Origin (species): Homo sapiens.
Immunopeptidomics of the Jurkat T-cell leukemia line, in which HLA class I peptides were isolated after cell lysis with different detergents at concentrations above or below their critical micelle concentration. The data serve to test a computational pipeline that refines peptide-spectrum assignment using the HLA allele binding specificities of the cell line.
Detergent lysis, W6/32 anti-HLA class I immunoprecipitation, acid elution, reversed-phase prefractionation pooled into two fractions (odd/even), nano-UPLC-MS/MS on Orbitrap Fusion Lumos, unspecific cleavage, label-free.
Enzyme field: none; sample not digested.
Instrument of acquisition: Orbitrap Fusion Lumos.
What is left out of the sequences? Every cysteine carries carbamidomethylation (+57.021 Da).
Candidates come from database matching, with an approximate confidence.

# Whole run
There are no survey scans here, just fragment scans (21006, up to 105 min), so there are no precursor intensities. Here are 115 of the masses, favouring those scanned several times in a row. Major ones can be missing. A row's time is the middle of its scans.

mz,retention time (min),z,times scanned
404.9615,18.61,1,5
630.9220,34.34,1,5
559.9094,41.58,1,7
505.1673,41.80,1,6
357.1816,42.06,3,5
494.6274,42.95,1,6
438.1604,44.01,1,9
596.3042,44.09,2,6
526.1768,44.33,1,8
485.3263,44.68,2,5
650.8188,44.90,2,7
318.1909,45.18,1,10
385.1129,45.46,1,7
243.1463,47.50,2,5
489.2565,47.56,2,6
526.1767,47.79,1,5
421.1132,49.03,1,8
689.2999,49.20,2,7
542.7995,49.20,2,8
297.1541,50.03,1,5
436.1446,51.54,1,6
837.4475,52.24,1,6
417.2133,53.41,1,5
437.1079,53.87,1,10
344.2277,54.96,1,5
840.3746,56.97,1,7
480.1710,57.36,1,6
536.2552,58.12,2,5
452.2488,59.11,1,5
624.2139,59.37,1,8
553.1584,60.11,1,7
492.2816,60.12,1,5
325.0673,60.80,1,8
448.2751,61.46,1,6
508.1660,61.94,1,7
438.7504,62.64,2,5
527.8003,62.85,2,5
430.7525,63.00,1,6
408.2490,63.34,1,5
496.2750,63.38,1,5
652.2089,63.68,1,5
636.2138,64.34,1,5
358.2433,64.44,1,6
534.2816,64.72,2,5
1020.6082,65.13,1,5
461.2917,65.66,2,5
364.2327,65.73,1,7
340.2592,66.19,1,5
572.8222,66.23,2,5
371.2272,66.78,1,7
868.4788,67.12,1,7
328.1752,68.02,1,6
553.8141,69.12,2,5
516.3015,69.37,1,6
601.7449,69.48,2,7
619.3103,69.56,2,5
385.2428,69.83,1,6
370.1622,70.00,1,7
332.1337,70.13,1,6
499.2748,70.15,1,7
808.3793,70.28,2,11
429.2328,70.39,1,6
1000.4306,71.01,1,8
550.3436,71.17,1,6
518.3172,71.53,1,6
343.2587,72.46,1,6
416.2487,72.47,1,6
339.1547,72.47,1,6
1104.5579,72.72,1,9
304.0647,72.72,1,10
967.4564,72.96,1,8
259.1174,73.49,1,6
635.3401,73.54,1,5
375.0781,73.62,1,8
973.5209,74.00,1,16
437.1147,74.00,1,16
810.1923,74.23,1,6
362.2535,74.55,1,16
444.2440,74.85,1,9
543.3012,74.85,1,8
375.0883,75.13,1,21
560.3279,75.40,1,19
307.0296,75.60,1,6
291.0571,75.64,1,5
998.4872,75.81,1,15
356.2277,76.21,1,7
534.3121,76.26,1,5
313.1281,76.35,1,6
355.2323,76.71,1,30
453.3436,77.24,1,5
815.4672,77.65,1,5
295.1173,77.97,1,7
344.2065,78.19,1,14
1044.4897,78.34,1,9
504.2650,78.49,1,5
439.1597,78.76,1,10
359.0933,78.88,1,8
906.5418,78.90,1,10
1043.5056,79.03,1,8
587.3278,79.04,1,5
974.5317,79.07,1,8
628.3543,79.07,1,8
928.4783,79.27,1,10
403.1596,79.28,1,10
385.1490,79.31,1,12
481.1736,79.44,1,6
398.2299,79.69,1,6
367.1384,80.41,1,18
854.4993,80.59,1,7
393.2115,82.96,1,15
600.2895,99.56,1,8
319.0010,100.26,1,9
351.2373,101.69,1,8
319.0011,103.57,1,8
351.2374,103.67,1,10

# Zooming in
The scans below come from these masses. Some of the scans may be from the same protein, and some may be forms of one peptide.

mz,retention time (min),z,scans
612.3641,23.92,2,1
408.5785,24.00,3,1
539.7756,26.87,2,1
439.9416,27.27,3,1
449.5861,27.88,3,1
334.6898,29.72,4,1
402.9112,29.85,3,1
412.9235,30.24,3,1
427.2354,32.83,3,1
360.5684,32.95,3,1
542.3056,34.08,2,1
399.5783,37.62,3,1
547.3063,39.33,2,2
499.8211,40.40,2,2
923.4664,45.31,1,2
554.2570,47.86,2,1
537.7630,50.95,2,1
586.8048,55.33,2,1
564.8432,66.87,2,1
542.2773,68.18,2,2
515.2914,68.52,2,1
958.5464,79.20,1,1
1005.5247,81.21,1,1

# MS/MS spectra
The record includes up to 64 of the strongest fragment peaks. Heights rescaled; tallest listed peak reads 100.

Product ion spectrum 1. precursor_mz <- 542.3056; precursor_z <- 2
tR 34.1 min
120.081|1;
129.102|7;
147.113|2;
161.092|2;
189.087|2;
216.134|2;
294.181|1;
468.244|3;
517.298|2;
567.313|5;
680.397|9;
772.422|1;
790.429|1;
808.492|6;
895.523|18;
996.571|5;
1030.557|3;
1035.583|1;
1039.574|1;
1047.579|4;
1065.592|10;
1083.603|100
Assignment: STSKIVSSFK
Confidence: firm
Peaks accounted for: p 1083.603, y8 895.523, y6 680.397, y1-H2O 129.102, y7 808.492, y5 567.313, y9 996.571, y4 468.244, b5 517.298, y1 147.113, b2 189.087, a2 161.092, F immonium 120.081, b8-H2O 772.422, y2 294.181, b8 790.429

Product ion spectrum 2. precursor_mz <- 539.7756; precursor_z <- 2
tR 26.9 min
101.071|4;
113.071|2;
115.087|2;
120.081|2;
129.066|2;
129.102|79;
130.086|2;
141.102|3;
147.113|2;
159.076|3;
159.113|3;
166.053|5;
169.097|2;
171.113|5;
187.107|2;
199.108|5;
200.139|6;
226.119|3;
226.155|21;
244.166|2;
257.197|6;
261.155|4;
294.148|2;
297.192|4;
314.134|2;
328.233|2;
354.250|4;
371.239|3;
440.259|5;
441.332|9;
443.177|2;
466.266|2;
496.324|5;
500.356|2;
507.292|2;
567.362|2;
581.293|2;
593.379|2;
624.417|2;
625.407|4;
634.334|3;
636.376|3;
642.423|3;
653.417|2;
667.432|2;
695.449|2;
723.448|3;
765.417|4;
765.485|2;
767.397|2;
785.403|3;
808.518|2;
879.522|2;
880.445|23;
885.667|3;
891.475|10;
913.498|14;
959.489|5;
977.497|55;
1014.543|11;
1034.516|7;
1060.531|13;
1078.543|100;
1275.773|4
Assignment: TPDETKLKM(+15.99)
Confidence: firm
Peaks accounted for: p 1078.543, y8 977.497, y7 880.445, b8 913.498, y1 166.053, b2 199.108, a2 171.113, y8-H2O 959.489, y6 765.417, y5 636.376, b7 785.403, b4 443.177, y2 294.148, b3 314.134, b7-H2O 767.397

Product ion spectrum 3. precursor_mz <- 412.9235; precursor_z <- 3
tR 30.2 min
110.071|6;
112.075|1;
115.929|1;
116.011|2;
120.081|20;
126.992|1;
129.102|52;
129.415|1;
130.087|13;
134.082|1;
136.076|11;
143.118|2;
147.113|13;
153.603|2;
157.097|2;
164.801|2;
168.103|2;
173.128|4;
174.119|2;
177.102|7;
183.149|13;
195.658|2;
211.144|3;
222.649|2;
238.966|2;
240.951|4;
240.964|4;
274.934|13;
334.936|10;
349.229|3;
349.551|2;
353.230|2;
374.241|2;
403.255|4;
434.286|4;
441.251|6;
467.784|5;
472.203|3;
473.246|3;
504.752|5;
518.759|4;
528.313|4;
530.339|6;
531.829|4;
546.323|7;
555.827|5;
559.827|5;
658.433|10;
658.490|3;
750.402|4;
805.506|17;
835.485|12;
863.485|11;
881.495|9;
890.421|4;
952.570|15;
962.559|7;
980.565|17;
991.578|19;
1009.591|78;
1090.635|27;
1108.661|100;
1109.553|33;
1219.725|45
Assignment: KVGFFKRNLK
Confidence: firm
Peaks accounted for: y9 1108.661, y8 1009.591, y1-H2O 129.102, F immonium 120.081, y6 805.506, y7 952.570, y1-NH3 130.087, y1 147.113, y5 658.433, y9-NH3++ 546.323, y4 530.339, y6++ 403.255, b2-NH3 211.144, y3 374.241, VG internal 157.097

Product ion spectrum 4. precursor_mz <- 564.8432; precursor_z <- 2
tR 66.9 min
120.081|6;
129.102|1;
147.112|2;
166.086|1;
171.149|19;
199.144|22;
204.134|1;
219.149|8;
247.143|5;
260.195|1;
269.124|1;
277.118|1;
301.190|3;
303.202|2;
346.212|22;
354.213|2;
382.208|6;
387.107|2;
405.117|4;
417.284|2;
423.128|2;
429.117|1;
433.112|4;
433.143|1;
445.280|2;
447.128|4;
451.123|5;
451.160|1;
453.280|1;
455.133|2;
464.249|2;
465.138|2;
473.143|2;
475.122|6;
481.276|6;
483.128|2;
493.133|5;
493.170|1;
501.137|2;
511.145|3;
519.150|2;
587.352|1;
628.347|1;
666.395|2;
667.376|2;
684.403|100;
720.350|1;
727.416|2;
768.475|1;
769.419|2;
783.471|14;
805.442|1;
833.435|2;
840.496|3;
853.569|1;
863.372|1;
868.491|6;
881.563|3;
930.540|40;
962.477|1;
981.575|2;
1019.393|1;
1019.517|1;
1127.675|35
Assignment: VVFVPGNIVGK
Confidence: firm
Peaks accounted for: y7 684.403, y9 930.540, b3 346.212, b2 199.144, a2 171.149, y8 783.471, VF-CO internal 219.149, F immonium 120.081, PGNI internal 382.208, PGNIV internal 481.276, VF internal 247.143, y1 147.112, a4 417.284, y3 303.202, b4 445.280, y7-NH3 667.376, y6 587.352, y1-H2O 129.102, PGN internal 269.124, y2 204.134

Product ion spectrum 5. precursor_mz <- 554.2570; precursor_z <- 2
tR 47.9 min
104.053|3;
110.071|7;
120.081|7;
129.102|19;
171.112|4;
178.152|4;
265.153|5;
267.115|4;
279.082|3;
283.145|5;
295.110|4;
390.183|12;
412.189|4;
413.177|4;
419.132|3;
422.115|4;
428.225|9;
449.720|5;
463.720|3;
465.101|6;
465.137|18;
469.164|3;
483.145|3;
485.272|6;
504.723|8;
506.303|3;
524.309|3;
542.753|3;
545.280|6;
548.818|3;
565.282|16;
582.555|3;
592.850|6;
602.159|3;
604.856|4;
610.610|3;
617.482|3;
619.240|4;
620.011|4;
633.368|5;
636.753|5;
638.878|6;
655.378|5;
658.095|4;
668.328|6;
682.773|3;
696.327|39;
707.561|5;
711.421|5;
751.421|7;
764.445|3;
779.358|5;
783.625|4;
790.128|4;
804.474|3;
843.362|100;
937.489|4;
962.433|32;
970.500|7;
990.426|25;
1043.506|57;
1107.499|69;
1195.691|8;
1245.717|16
Assignment: RVGDHMM(+15.99)FV
Confidence: firm
Peaks accounted for: b7 843.362, p 1107.499, b6 696.327, a8 962.433, b8 990.426, b5 565.282, b4 428.225, F immonium 120.081, H immonium 110.071, a6 668.328, y2 265.153, b5++ 283.145, b7-CH4SO 779.358, b7-H2O++ 413.177, y3 412.189, M immonium 104.053

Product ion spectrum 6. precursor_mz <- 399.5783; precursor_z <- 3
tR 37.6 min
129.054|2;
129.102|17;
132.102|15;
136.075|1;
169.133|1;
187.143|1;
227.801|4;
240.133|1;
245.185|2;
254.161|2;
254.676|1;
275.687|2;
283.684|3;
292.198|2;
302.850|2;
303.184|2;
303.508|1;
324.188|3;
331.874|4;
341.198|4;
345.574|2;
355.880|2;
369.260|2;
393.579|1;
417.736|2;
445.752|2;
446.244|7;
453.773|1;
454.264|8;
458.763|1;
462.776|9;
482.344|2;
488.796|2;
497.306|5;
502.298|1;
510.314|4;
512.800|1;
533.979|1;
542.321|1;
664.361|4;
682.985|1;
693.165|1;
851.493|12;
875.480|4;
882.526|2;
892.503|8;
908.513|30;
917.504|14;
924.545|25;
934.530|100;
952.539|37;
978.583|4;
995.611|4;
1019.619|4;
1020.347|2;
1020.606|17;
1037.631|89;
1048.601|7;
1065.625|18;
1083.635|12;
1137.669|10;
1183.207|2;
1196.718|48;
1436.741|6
Assignment: RPRRDIGTIL
Confidence: firm
Peaks accounted for: b8-H2O 934.530, a9 1037.631, p 1196.718, b8 952.539, a8 924.545, b9 1065.625, y1 132.102, b7 851.493, b9-NH3 1048.601, b5-NH3 664.361, b5++ 341.198, b4++ 283.684, b7-NH3++ 417.736, y2 245.185, b2 254.161

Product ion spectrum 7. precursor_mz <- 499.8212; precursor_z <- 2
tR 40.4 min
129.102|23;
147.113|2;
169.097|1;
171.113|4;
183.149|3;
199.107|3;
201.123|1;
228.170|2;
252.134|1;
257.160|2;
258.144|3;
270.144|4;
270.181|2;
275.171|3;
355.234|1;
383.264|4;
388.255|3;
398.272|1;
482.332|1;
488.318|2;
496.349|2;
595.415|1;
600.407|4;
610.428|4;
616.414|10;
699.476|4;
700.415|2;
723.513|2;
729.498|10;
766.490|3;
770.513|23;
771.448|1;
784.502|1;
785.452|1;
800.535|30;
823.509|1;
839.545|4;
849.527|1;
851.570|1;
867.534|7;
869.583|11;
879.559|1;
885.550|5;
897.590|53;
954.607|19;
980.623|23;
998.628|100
Assignment: TPAIKRSIL
Confidence: firm
Peaks accounted for: p 998.628, y8 897.590, y7 800.535, y6 729.498, y5 616.414, b8 867.534, a2 171.113, a8 839.545, b3 270.144, b2 199.107, y4 488.318, b3-H2O 252.134, b8-H2O 849.527

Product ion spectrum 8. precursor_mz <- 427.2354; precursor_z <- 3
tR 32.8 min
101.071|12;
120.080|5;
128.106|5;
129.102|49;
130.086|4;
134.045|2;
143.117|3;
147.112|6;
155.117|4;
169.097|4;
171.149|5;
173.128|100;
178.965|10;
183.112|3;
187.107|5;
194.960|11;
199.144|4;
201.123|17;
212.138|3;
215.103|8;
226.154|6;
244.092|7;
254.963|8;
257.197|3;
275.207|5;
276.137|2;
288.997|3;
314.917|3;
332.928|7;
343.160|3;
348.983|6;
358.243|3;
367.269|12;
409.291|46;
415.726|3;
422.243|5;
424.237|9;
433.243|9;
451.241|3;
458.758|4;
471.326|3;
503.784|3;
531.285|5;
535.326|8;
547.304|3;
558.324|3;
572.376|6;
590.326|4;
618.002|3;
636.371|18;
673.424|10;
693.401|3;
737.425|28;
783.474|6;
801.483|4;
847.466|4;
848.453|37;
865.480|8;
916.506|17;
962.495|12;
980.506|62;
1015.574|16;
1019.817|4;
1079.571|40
Assignment: TVVDQTTLM(+15.99)KK
Confidence: firm
Peaks accounted for: a2 173.128, y8 980.506, y1-H2O 129.102, y9 1079.571, y7-NH3 848.453, y6 737.425, y5 636.371, y8-CH4SO 916.506, b2 201.123, y9-CH4SO 1015.574, y8-H2O 962.495, Q immonium 101.071, y6-CH4SO 673.424, y7-H2O++ 424.237, y7++ 433.243, VD internal 215.103, y7 865.480, y4 535.326, DQ internal 244.092, y5-CH4SO 572.376, y1 147.112, y9-H2O++ 531.285, y3 422.243, VD-CO internal 187.107, y2 275.207, VV-CO internal 171.149, y7-H2O 847.466, y1-NH3 130.086, y7-CH4SO 801.483, VV internal 199.144, y2-H2O 257.197, b2-H2O 183.112, y4-CH4SO 471.326, VDQ internal 343.160, y3-CH4SO 358.243, M(+15.99)K internal 276.137

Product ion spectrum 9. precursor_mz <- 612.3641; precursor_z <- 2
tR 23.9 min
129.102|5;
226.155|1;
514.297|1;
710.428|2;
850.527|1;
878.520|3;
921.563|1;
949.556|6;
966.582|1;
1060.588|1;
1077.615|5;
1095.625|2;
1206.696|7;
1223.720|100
Assignment: RLKPTNPAAQK
Confidence: good
Peaks accounted for: p 1223.720, b9 949.556, y1-H2O 129.102, b10 1077.615, b8 878.520, b6 710.428, a8 850.527, y5 514.297, a9 921.563, b10-NH3 1060.588

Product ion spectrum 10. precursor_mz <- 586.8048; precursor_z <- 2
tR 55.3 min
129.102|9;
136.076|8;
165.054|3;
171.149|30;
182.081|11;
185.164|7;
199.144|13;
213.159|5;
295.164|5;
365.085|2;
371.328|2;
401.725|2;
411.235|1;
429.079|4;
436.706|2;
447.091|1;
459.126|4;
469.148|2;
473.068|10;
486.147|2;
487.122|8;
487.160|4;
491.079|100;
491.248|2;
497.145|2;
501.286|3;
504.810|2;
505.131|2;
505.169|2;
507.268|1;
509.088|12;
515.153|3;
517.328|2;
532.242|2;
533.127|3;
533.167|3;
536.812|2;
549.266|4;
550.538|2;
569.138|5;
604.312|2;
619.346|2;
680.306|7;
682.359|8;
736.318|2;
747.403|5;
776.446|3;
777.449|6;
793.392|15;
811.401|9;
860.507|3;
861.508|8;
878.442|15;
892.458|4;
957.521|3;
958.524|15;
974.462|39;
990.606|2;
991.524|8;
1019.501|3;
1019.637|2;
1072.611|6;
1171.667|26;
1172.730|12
Assignment: VVYEKQMLY
Confidence: firm
Peaks accounted for: y7 974.462, a2 171.149, b7 878.442, y6-H2O 793.392, b2 199.144, y1 182.081, y6 811.401, Y immonium 136.076, b8 991.524, y5 682.359, b6 747.403, y2 295.164, YEKQ internal 549.266, KQML internal 501.286, b5 619.346, b4 491.248

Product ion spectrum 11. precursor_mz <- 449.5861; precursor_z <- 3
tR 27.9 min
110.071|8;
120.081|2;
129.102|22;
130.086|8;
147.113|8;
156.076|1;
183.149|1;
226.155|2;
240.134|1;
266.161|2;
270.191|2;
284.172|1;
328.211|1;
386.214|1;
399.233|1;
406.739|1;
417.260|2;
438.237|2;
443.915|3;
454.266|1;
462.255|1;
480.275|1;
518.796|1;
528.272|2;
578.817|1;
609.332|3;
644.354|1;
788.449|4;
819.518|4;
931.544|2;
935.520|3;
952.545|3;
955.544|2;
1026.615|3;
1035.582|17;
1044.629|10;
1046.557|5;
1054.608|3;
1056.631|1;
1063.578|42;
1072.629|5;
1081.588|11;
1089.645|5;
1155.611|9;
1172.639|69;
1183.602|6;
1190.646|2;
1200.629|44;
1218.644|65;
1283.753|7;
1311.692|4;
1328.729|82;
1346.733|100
Assignment: RIFQSRFQHK
Confidence: firm
Peaks accounted for: y9-H2O 1172.639, b9 1200.629, b8 1063.578, y1-H2O 129.102, a8 1035.582, y1 147.113, y1-NH3 130.086, H immonium 110.071, b9-NH3 1183.602, b8-NH3 1046.557, b6 788.449, b7 935.520, p-NH3+++ 443.915, b3 417.260, F immonium 120.081, y9 1190.646, b2 270.191, y2-H2O 266.161, y2 284.172, b6-NH3++ 386.214

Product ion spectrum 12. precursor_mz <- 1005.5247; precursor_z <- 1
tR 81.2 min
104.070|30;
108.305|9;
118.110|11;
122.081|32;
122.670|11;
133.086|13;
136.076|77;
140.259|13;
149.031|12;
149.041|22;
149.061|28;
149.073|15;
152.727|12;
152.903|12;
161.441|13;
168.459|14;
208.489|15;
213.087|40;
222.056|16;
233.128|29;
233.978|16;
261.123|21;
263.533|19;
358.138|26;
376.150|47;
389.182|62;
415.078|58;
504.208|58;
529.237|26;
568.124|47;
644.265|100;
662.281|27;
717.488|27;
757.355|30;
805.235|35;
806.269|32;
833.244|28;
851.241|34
Assignment: DPYQGTIVL
Confidence: firm
Peaks accounted for: b6-H2O 644.265, Y immonium 136.076, PYQ internal 389.182, b4 504.208, b3 376.150, b2 213.087, b7-H2O 757.355, b6 662.281

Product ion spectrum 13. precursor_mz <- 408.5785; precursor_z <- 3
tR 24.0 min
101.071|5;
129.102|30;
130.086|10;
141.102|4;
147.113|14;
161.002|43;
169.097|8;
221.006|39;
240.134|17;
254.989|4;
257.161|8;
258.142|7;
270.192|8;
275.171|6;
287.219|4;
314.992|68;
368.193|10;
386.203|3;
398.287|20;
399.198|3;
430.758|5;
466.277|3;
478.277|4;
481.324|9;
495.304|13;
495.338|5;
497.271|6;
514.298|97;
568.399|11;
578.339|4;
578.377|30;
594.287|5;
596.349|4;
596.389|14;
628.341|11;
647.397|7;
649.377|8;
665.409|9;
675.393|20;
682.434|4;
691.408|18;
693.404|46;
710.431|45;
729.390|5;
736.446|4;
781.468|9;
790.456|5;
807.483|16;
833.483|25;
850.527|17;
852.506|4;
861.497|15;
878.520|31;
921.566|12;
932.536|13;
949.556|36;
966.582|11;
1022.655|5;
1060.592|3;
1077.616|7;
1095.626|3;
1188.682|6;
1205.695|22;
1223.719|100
The same neutral mass as scan 9, in a different charge state and at about the same time. The peaks in common include that scan's b6, b8, b9, b10 and y5.
Assignment: RLKPTNPAAQK
Confidence: firm
Peaks accounted for: p 1223.719, y5 514.298, b6-NH3 693.404, b6 710.431, b9 949.556, b8 878.520, b5-H2O 578.377, y1-H2O 129.102, b3 398.287, a8 850.527, PAA internal 240.134, b7 807.483, b8-NH3 861.497, b5 596.389, y1 147.113, b9-NH3 932.536, a9 921.566, y6 628.341, y1-NH3 130.086, PAAQ internal 368.193, y2-H2O 257.161, PA internal 169.097, b2 270.192, b10 1077.616, y2-NH3 258.142, y2 275.171, y5-NH3 497.271, b4 495.338, b7-NH3 790.456, y7 729.390, b8-H2O++ 430.758, Q immonium 101.071, a6 682.434, PA-CO internal 141.102, b10-NH3 1060.592, b9-H2O++ 466.277

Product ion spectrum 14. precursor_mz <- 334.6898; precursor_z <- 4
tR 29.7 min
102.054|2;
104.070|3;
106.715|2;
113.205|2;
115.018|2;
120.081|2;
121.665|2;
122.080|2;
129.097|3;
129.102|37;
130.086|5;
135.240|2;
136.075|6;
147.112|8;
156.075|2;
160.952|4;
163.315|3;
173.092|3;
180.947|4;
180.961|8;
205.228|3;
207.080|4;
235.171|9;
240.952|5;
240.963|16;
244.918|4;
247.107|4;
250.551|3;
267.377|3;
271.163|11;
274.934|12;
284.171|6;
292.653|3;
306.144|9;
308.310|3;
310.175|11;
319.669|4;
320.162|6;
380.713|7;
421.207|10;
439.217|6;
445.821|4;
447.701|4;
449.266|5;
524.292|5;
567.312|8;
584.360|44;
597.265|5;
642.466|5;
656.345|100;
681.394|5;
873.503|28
Assignment: RLRDDIKEYK
Confidence: firm
Peaks accounted for: b5 656.345, y1-H2O 129.102, b4++ 271.163, y2 310.175, y3-H2O 421.207, y4 567.312, y1 147.112, b5-NH3++ 320.162, Y immonium 136.075, y3 439.217, y1-NH3 130.086, b7++ 449.266, b4-NH3 524.292, b5-H2O++ 319.669, E immonium 102.054

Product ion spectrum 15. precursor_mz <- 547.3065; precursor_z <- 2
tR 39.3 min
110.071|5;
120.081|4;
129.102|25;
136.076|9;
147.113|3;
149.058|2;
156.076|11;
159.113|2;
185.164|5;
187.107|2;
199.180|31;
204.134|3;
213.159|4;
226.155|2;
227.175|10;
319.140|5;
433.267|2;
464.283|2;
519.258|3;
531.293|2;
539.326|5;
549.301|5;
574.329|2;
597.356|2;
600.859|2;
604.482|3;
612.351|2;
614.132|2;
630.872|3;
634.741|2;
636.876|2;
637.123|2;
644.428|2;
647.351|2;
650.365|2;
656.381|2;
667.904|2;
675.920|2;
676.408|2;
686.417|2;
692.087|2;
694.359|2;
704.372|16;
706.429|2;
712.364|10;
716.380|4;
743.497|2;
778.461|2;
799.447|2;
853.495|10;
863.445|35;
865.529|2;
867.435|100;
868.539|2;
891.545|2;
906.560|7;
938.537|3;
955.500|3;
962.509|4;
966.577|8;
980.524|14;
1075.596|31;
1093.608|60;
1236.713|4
Assignment: LIYGKTVYH
Confidence: firm
Peaks accounted for: y7 867.435, p 1093.608, a2 199.180, y6 704.372, y8 980.524, y1 156.076, b2 227.175, Y immonium 136.076, y2 319.140, H immonium 110.071, y8-H2O 962.509, b8 938.537, y4 519.258, b6 676.408, y5 647.351

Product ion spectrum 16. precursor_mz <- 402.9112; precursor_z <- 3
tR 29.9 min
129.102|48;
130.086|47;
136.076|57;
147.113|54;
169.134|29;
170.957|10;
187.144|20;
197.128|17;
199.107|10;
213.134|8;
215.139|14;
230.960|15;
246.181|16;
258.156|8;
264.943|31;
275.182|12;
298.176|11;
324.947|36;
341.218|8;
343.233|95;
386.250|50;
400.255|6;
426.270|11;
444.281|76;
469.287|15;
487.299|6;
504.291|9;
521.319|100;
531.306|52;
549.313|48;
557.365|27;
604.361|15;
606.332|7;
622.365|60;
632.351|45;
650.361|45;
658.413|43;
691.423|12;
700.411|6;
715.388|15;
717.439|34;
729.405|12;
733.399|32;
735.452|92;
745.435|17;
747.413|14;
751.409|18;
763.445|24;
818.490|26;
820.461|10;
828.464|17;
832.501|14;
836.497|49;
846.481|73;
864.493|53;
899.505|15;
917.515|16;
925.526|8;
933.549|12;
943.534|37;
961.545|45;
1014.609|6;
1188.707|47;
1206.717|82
Assignment: RTKYTITPVK
Confidence: firm
Peaks accounted for: a4 521.319, y3 343.233, a6 735.452, p 1206.717, y4 444.281, b7-H2O 846.481, a5 622.365, Y immonium 136.076, y1 147.113, b7 864.493, b4-H2O 531.306, b3 386.250, a7 836.497, y1-H2O 129.102, b4 549.313, y1-NH3 130.086, b8 961.545, b5 650.361, b5-H2O 632.351, y6 658.413, b8-H2O 943.534, PV-CO internal 169.134, y5 557.365, b6 763.445, TI-CO internal 187.144, b6-H2O 745.435, PV internal 197.128, y2 246.181, TI internal 215.139, a8 933.549, y4-H2O 426.270, TPV internal 298.176, TP internal 199.107, b2 258.156

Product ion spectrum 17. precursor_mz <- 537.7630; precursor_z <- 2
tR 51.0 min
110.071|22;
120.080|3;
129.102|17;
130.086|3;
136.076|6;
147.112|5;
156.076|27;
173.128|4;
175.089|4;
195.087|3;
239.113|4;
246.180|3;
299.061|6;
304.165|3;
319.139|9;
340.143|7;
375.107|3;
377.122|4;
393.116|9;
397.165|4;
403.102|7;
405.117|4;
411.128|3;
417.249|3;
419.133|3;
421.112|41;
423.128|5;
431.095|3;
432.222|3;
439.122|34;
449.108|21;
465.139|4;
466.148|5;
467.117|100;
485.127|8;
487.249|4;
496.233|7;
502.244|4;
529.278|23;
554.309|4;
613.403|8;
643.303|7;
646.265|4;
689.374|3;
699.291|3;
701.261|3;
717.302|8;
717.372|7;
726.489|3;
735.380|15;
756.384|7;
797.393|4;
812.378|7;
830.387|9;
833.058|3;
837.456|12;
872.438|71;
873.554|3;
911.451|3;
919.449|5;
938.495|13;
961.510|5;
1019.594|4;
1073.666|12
Assignment: AMHGVFLYH
Confidence: firm
Peaks accounted for: y7 872.438, y1 156.076, H immonium 110.071, y6 735.380, y2 319.139, b5 496.233, b3 340.143, b6 643.303, b7 756.384, Y immonium 136.076, b8 919.449, b4 397.165, y8++ 502.244, a2 175.089, y3 432.222, F immonium 120.080, GVF internal 304.165, GVFL internal 417.249
Probably mixed in: HTMEFALVK/2 at m/z 538.28, with y1 147.112, b2 239.113, y2 246.180, b5 646.265, b6 717.302, b7 830.387, y7 837.456, y8 938.495

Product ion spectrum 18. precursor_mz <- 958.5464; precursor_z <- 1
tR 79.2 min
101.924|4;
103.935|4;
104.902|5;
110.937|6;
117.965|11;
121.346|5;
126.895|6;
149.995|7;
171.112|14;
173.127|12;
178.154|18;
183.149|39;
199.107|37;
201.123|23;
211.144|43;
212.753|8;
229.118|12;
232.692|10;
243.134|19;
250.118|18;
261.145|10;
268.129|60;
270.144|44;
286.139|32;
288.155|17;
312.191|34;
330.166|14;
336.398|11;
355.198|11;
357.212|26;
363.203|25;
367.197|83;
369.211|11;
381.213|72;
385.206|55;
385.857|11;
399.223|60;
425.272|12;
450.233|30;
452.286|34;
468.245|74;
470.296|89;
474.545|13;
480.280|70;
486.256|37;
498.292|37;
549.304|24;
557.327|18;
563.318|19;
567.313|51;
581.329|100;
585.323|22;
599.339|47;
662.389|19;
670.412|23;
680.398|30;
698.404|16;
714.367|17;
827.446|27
Assignment: LPTSVTVEI
Confidence: good
Peaks accounted for: b6-H2O 581.329, a5 470.296, b4-H2O 381.213, b5-H2O 480.280, b4 399.223, PTS-H2O internal 268.129, PTSV internal 385.206, b6 599.339, TSV-H2O internal 270.144, b2 211.144, a2 183.149, b5 498.292, PTSVT internal 486.256, b3 312.191, PTS internal 286.139, b7-H2O 680.398, b8 827.446, a7 670.412, PTSVTV internal 585.323, y2-H2O 243.134, TSV internal 288.155, b7 698.404, TVE internal 330.166, y2 261.145

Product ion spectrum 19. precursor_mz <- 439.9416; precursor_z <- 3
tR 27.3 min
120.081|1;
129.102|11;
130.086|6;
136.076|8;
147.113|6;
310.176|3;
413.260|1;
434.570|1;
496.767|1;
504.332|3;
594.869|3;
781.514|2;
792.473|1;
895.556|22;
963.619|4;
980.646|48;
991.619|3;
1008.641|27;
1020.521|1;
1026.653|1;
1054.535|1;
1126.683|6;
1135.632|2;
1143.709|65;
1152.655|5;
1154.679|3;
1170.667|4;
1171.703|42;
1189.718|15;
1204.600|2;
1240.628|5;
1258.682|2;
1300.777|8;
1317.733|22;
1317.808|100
Assignment: RQKLVRNIYK
Confidence: firm
Peaks accounted for: p 1317.808, a9 1143.709, a8 980.646, b9 1171.703, b8 1008.641, b7 895.556, y1-H2O 129.102, Y immonium 136.076, y1 147.113, y1-NH3 130.086, b8-NH3 991.619, b9-NH3 1154.679, y2 310.176, b6 781.514, b3 413.260, y6 792.473

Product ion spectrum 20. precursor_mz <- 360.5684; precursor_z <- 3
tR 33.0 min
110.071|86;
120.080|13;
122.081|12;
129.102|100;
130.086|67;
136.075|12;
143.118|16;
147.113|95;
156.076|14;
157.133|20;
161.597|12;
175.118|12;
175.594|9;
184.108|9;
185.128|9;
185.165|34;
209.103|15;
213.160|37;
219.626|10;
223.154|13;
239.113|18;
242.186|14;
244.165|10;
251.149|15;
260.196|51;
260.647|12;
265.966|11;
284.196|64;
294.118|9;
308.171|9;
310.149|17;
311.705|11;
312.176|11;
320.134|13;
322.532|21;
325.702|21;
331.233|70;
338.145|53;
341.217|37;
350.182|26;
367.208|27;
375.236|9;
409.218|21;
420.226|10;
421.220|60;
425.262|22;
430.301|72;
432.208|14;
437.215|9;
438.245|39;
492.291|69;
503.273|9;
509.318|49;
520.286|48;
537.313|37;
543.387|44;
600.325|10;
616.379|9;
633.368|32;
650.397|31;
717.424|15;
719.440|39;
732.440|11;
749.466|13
Assignment: KTHAVLVALK
Confidence: firm
Peaks accounted for: y1-H2O 129.102, y1 147.113, H immonium 110.071, y4 430.301, y3 331.233, y1-NH3 130.086, AVL internal 284.196, b4-NH3 421.220, y2 260.196, a5 509.318, b5-NH3 520.286, y5 543.387, b4 438.245, VL internal 213.160, b5 537.313, VL-CO internal 185.165, b6-NH3 633.368, b6 650.397, b3 367.208, b3-NH3 350.182, b6++ 325.702, THAV internal 409.218, AL-CO internal 157.133, TH internal 239.113, THA internal 310.149, HA internal 209.103, y2-H2O 242.186, b7 749.466, b5-NH3++ 260.647, b7-NH3 732.440, b4++ 219.626, b3-NH3++ 175.594, AL internal 185.128, b7++ 375.236, HAV internal 308.171, b3++ 184.108

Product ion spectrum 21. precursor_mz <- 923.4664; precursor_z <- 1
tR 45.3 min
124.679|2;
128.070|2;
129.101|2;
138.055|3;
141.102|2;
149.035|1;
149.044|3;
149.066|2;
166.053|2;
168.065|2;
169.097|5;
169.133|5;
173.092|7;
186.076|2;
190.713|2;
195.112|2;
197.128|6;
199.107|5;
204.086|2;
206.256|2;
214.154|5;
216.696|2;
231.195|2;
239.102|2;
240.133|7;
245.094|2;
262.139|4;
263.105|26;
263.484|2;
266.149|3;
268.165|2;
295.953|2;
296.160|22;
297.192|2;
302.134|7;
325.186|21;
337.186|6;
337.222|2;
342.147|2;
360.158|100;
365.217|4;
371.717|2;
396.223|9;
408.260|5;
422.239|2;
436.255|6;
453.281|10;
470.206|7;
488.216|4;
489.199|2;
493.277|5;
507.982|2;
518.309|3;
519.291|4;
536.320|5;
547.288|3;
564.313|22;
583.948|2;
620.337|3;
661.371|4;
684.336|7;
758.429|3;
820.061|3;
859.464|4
Assignment: APAPVQPPM(+15.99)
Confidence: firm
Peaks accounted for: y3 360.158, y2 263.105, y3-CH4SO 296.160, b6 564.313, PVQ internal 325.186, APVQ internal 396.223, y6 684.336, y4-H2O 470.206, b3 240.133, b5 436.255, b4 337.186, PV internal 197.128, PAPVQ internal 493.277, y2-CH4SO 199.107, b2 169.097, PV-CO internal 169.133, a5 408.260, a6 536.320, p-CH4SO 859.464, b7 661.371, PAPV internal 365.217, PVQPP internal 519.291, y4 488.216, y6-CH4SO 620.337, b6-NH3 547.288, PAP internal 266.149, PVQP internal 422.239, APV internal 268.165, a2 141.102, y2-H2O 245.094, PP internal 195.112, y3-H2O 342.147, y1 166.053

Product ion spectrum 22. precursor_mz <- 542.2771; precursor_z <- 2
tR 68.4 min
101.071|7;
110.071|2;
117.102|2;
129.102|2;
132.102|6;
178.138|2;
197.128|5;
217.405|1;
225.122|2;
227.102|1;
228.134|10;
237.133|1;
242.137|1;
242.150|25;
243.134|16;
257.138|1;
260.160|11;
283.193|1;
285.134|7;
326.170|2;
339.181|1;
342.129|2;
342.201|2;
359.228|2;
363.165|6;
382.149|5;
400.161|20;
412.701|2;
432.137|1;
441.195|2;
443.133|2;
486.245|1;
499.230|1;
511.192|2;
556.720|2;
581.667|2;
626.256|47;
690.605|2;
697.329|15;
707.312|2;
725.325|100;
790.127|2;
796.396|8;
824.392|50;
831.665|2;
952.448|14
Assignment: HFDPEVVQI
Confidence: firm
Peaks accounted for: b6 725.325, b7 824.392, b5 626.256, y2-H2O 242.150, b3 400.161, y2-NH3 243.134, a6 697.329, b8 952.448, y2 260.160, VQ internal 228.134, a7 796.396, Q immonium 101.071, b2 285.134, y1 132.102, b6++ 363.165, b3-H2O 382.149, H immonium 110.071, DPE internal 342.129, PEV internal 326.170, y3 359.228, b6-H2O 707.312, y3-NH3 342.201, DPEV internal 441.195, b7++ 412.701, a2 257.138, PE internal 227.102

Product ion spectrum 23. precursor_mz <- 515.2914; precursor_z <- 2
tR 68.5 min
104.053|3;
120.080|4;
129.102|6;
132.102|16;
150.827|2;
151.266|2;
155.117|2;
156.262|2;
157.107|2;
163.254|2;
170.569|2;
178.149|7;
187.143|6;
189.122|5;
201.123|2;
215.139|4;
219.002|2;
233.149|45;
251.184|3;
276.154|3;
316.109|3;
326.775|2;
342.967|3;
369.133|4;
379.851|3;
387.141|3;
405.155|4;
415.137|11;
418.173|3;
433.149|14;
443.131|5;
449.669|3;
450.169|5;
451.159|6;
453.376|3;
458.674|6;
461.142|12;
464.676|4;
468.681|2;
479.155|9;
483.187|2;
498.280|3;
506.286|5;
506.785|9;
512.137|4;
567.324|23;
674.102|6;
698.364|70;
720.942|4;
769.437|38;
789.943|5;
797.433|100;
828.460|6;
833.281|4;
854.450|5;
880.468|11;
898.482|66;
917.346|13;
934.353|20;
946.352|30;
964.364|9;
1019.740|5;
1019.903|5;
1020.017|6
Assignment: RPVVDMVTL
Confidence: firm
Peaks accounted for: b7 797.433, b6 698.364, b8 898.482, y2 233.149, a7 769.437, b5 567.324, y1 132.102, b8-H2O 880.468, p-H2O++ 506.286, y2-H2O 215.139, M immonium 104.053, VT internal 201.123

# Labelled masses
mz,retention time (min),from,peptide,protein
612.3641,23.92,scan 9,RLKPTNPAAQK,NUP98
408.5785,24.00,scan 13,RLKPTNPAAQK,NUP98
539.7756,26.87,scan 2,TPDETKLKM(+15.99),TRRAP
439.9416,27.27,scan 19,RQKLVRNIYK,HELLS
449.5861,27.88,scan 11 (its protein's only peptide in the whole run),RIFQSRFQHK,APAF1 (rests on one peptide)
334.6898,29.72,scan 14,RLRDDIKEYK,BICD2
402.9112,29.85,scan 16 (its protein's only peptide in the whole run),RTKYTITPVK,MRPL2 (rests on one peptide)
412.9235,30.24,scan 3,KVGFFKRNLK,ITGAL
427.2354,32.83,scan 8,TVVDQTTLM(+15.99)KK,TRRAP
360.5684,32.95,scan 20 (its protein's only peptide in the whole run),KTHAVLVALK,PSMA1 (rests on one peptide)
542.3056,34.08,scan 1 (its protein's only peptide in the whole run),STSKIVSSFK,WDR37 (rests on one peptide)
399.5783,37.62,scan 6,RPRRDIGTIL,MIDN
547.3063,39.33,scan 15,LIYGKTVYH,ZAP70
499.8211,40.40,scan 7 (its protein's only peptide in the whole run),TPAIKRSIL,MYB (rests on one peptide)
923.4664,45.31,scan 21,APAPVQPPM(+15.99),ARID1A
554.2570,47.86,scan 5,RVGDHMM(+15.99)FV,MIDN
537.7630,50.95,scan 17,AMHGVFLYH,MTR
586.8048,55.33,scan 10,VVYEKQMLY,ITGAL
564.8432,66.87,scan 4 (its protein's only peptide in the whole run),VVFVPGNIVGK,TM6SF1 (rests on one peptide)
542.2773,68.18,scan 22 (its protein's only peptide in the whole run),HFDPEVVQI,MBIP (rests on one peptide)
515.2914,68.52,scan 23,RPVVDMVTL,ITGAL
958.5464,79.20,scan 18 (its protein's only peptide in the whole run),LPTSVTVEI,CRACD (rests on one peptide)
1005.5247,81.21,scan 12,DPYQGTIVL,MTR

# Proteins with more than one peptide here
- Scans 2 and 8: 2 peptides of Transformation/transcription domain-associated protein (TRRAP, Q9Y4A5). These scans cover residues 10-20 and 33-41 of its 3859 residues.
- Scans 3, 10 and 23: 3 peptides of Integrin alpha-L (ITGAL, P20701). These scans cover residues 613-621, 1083-1091 and 1113-1122 of its 1170 residues.
- Scans 5 and 6: 2 peptides of Midnolin (MIDN, Q504T8). These scans cover residues 144-152 and 298-307 of its 468 residues.
- Scans 12 and 17: 2 peptides of Methionine synthase (MTR, Q99707). These scans cover residues 593-601 and 769-777 of its 1265 residues.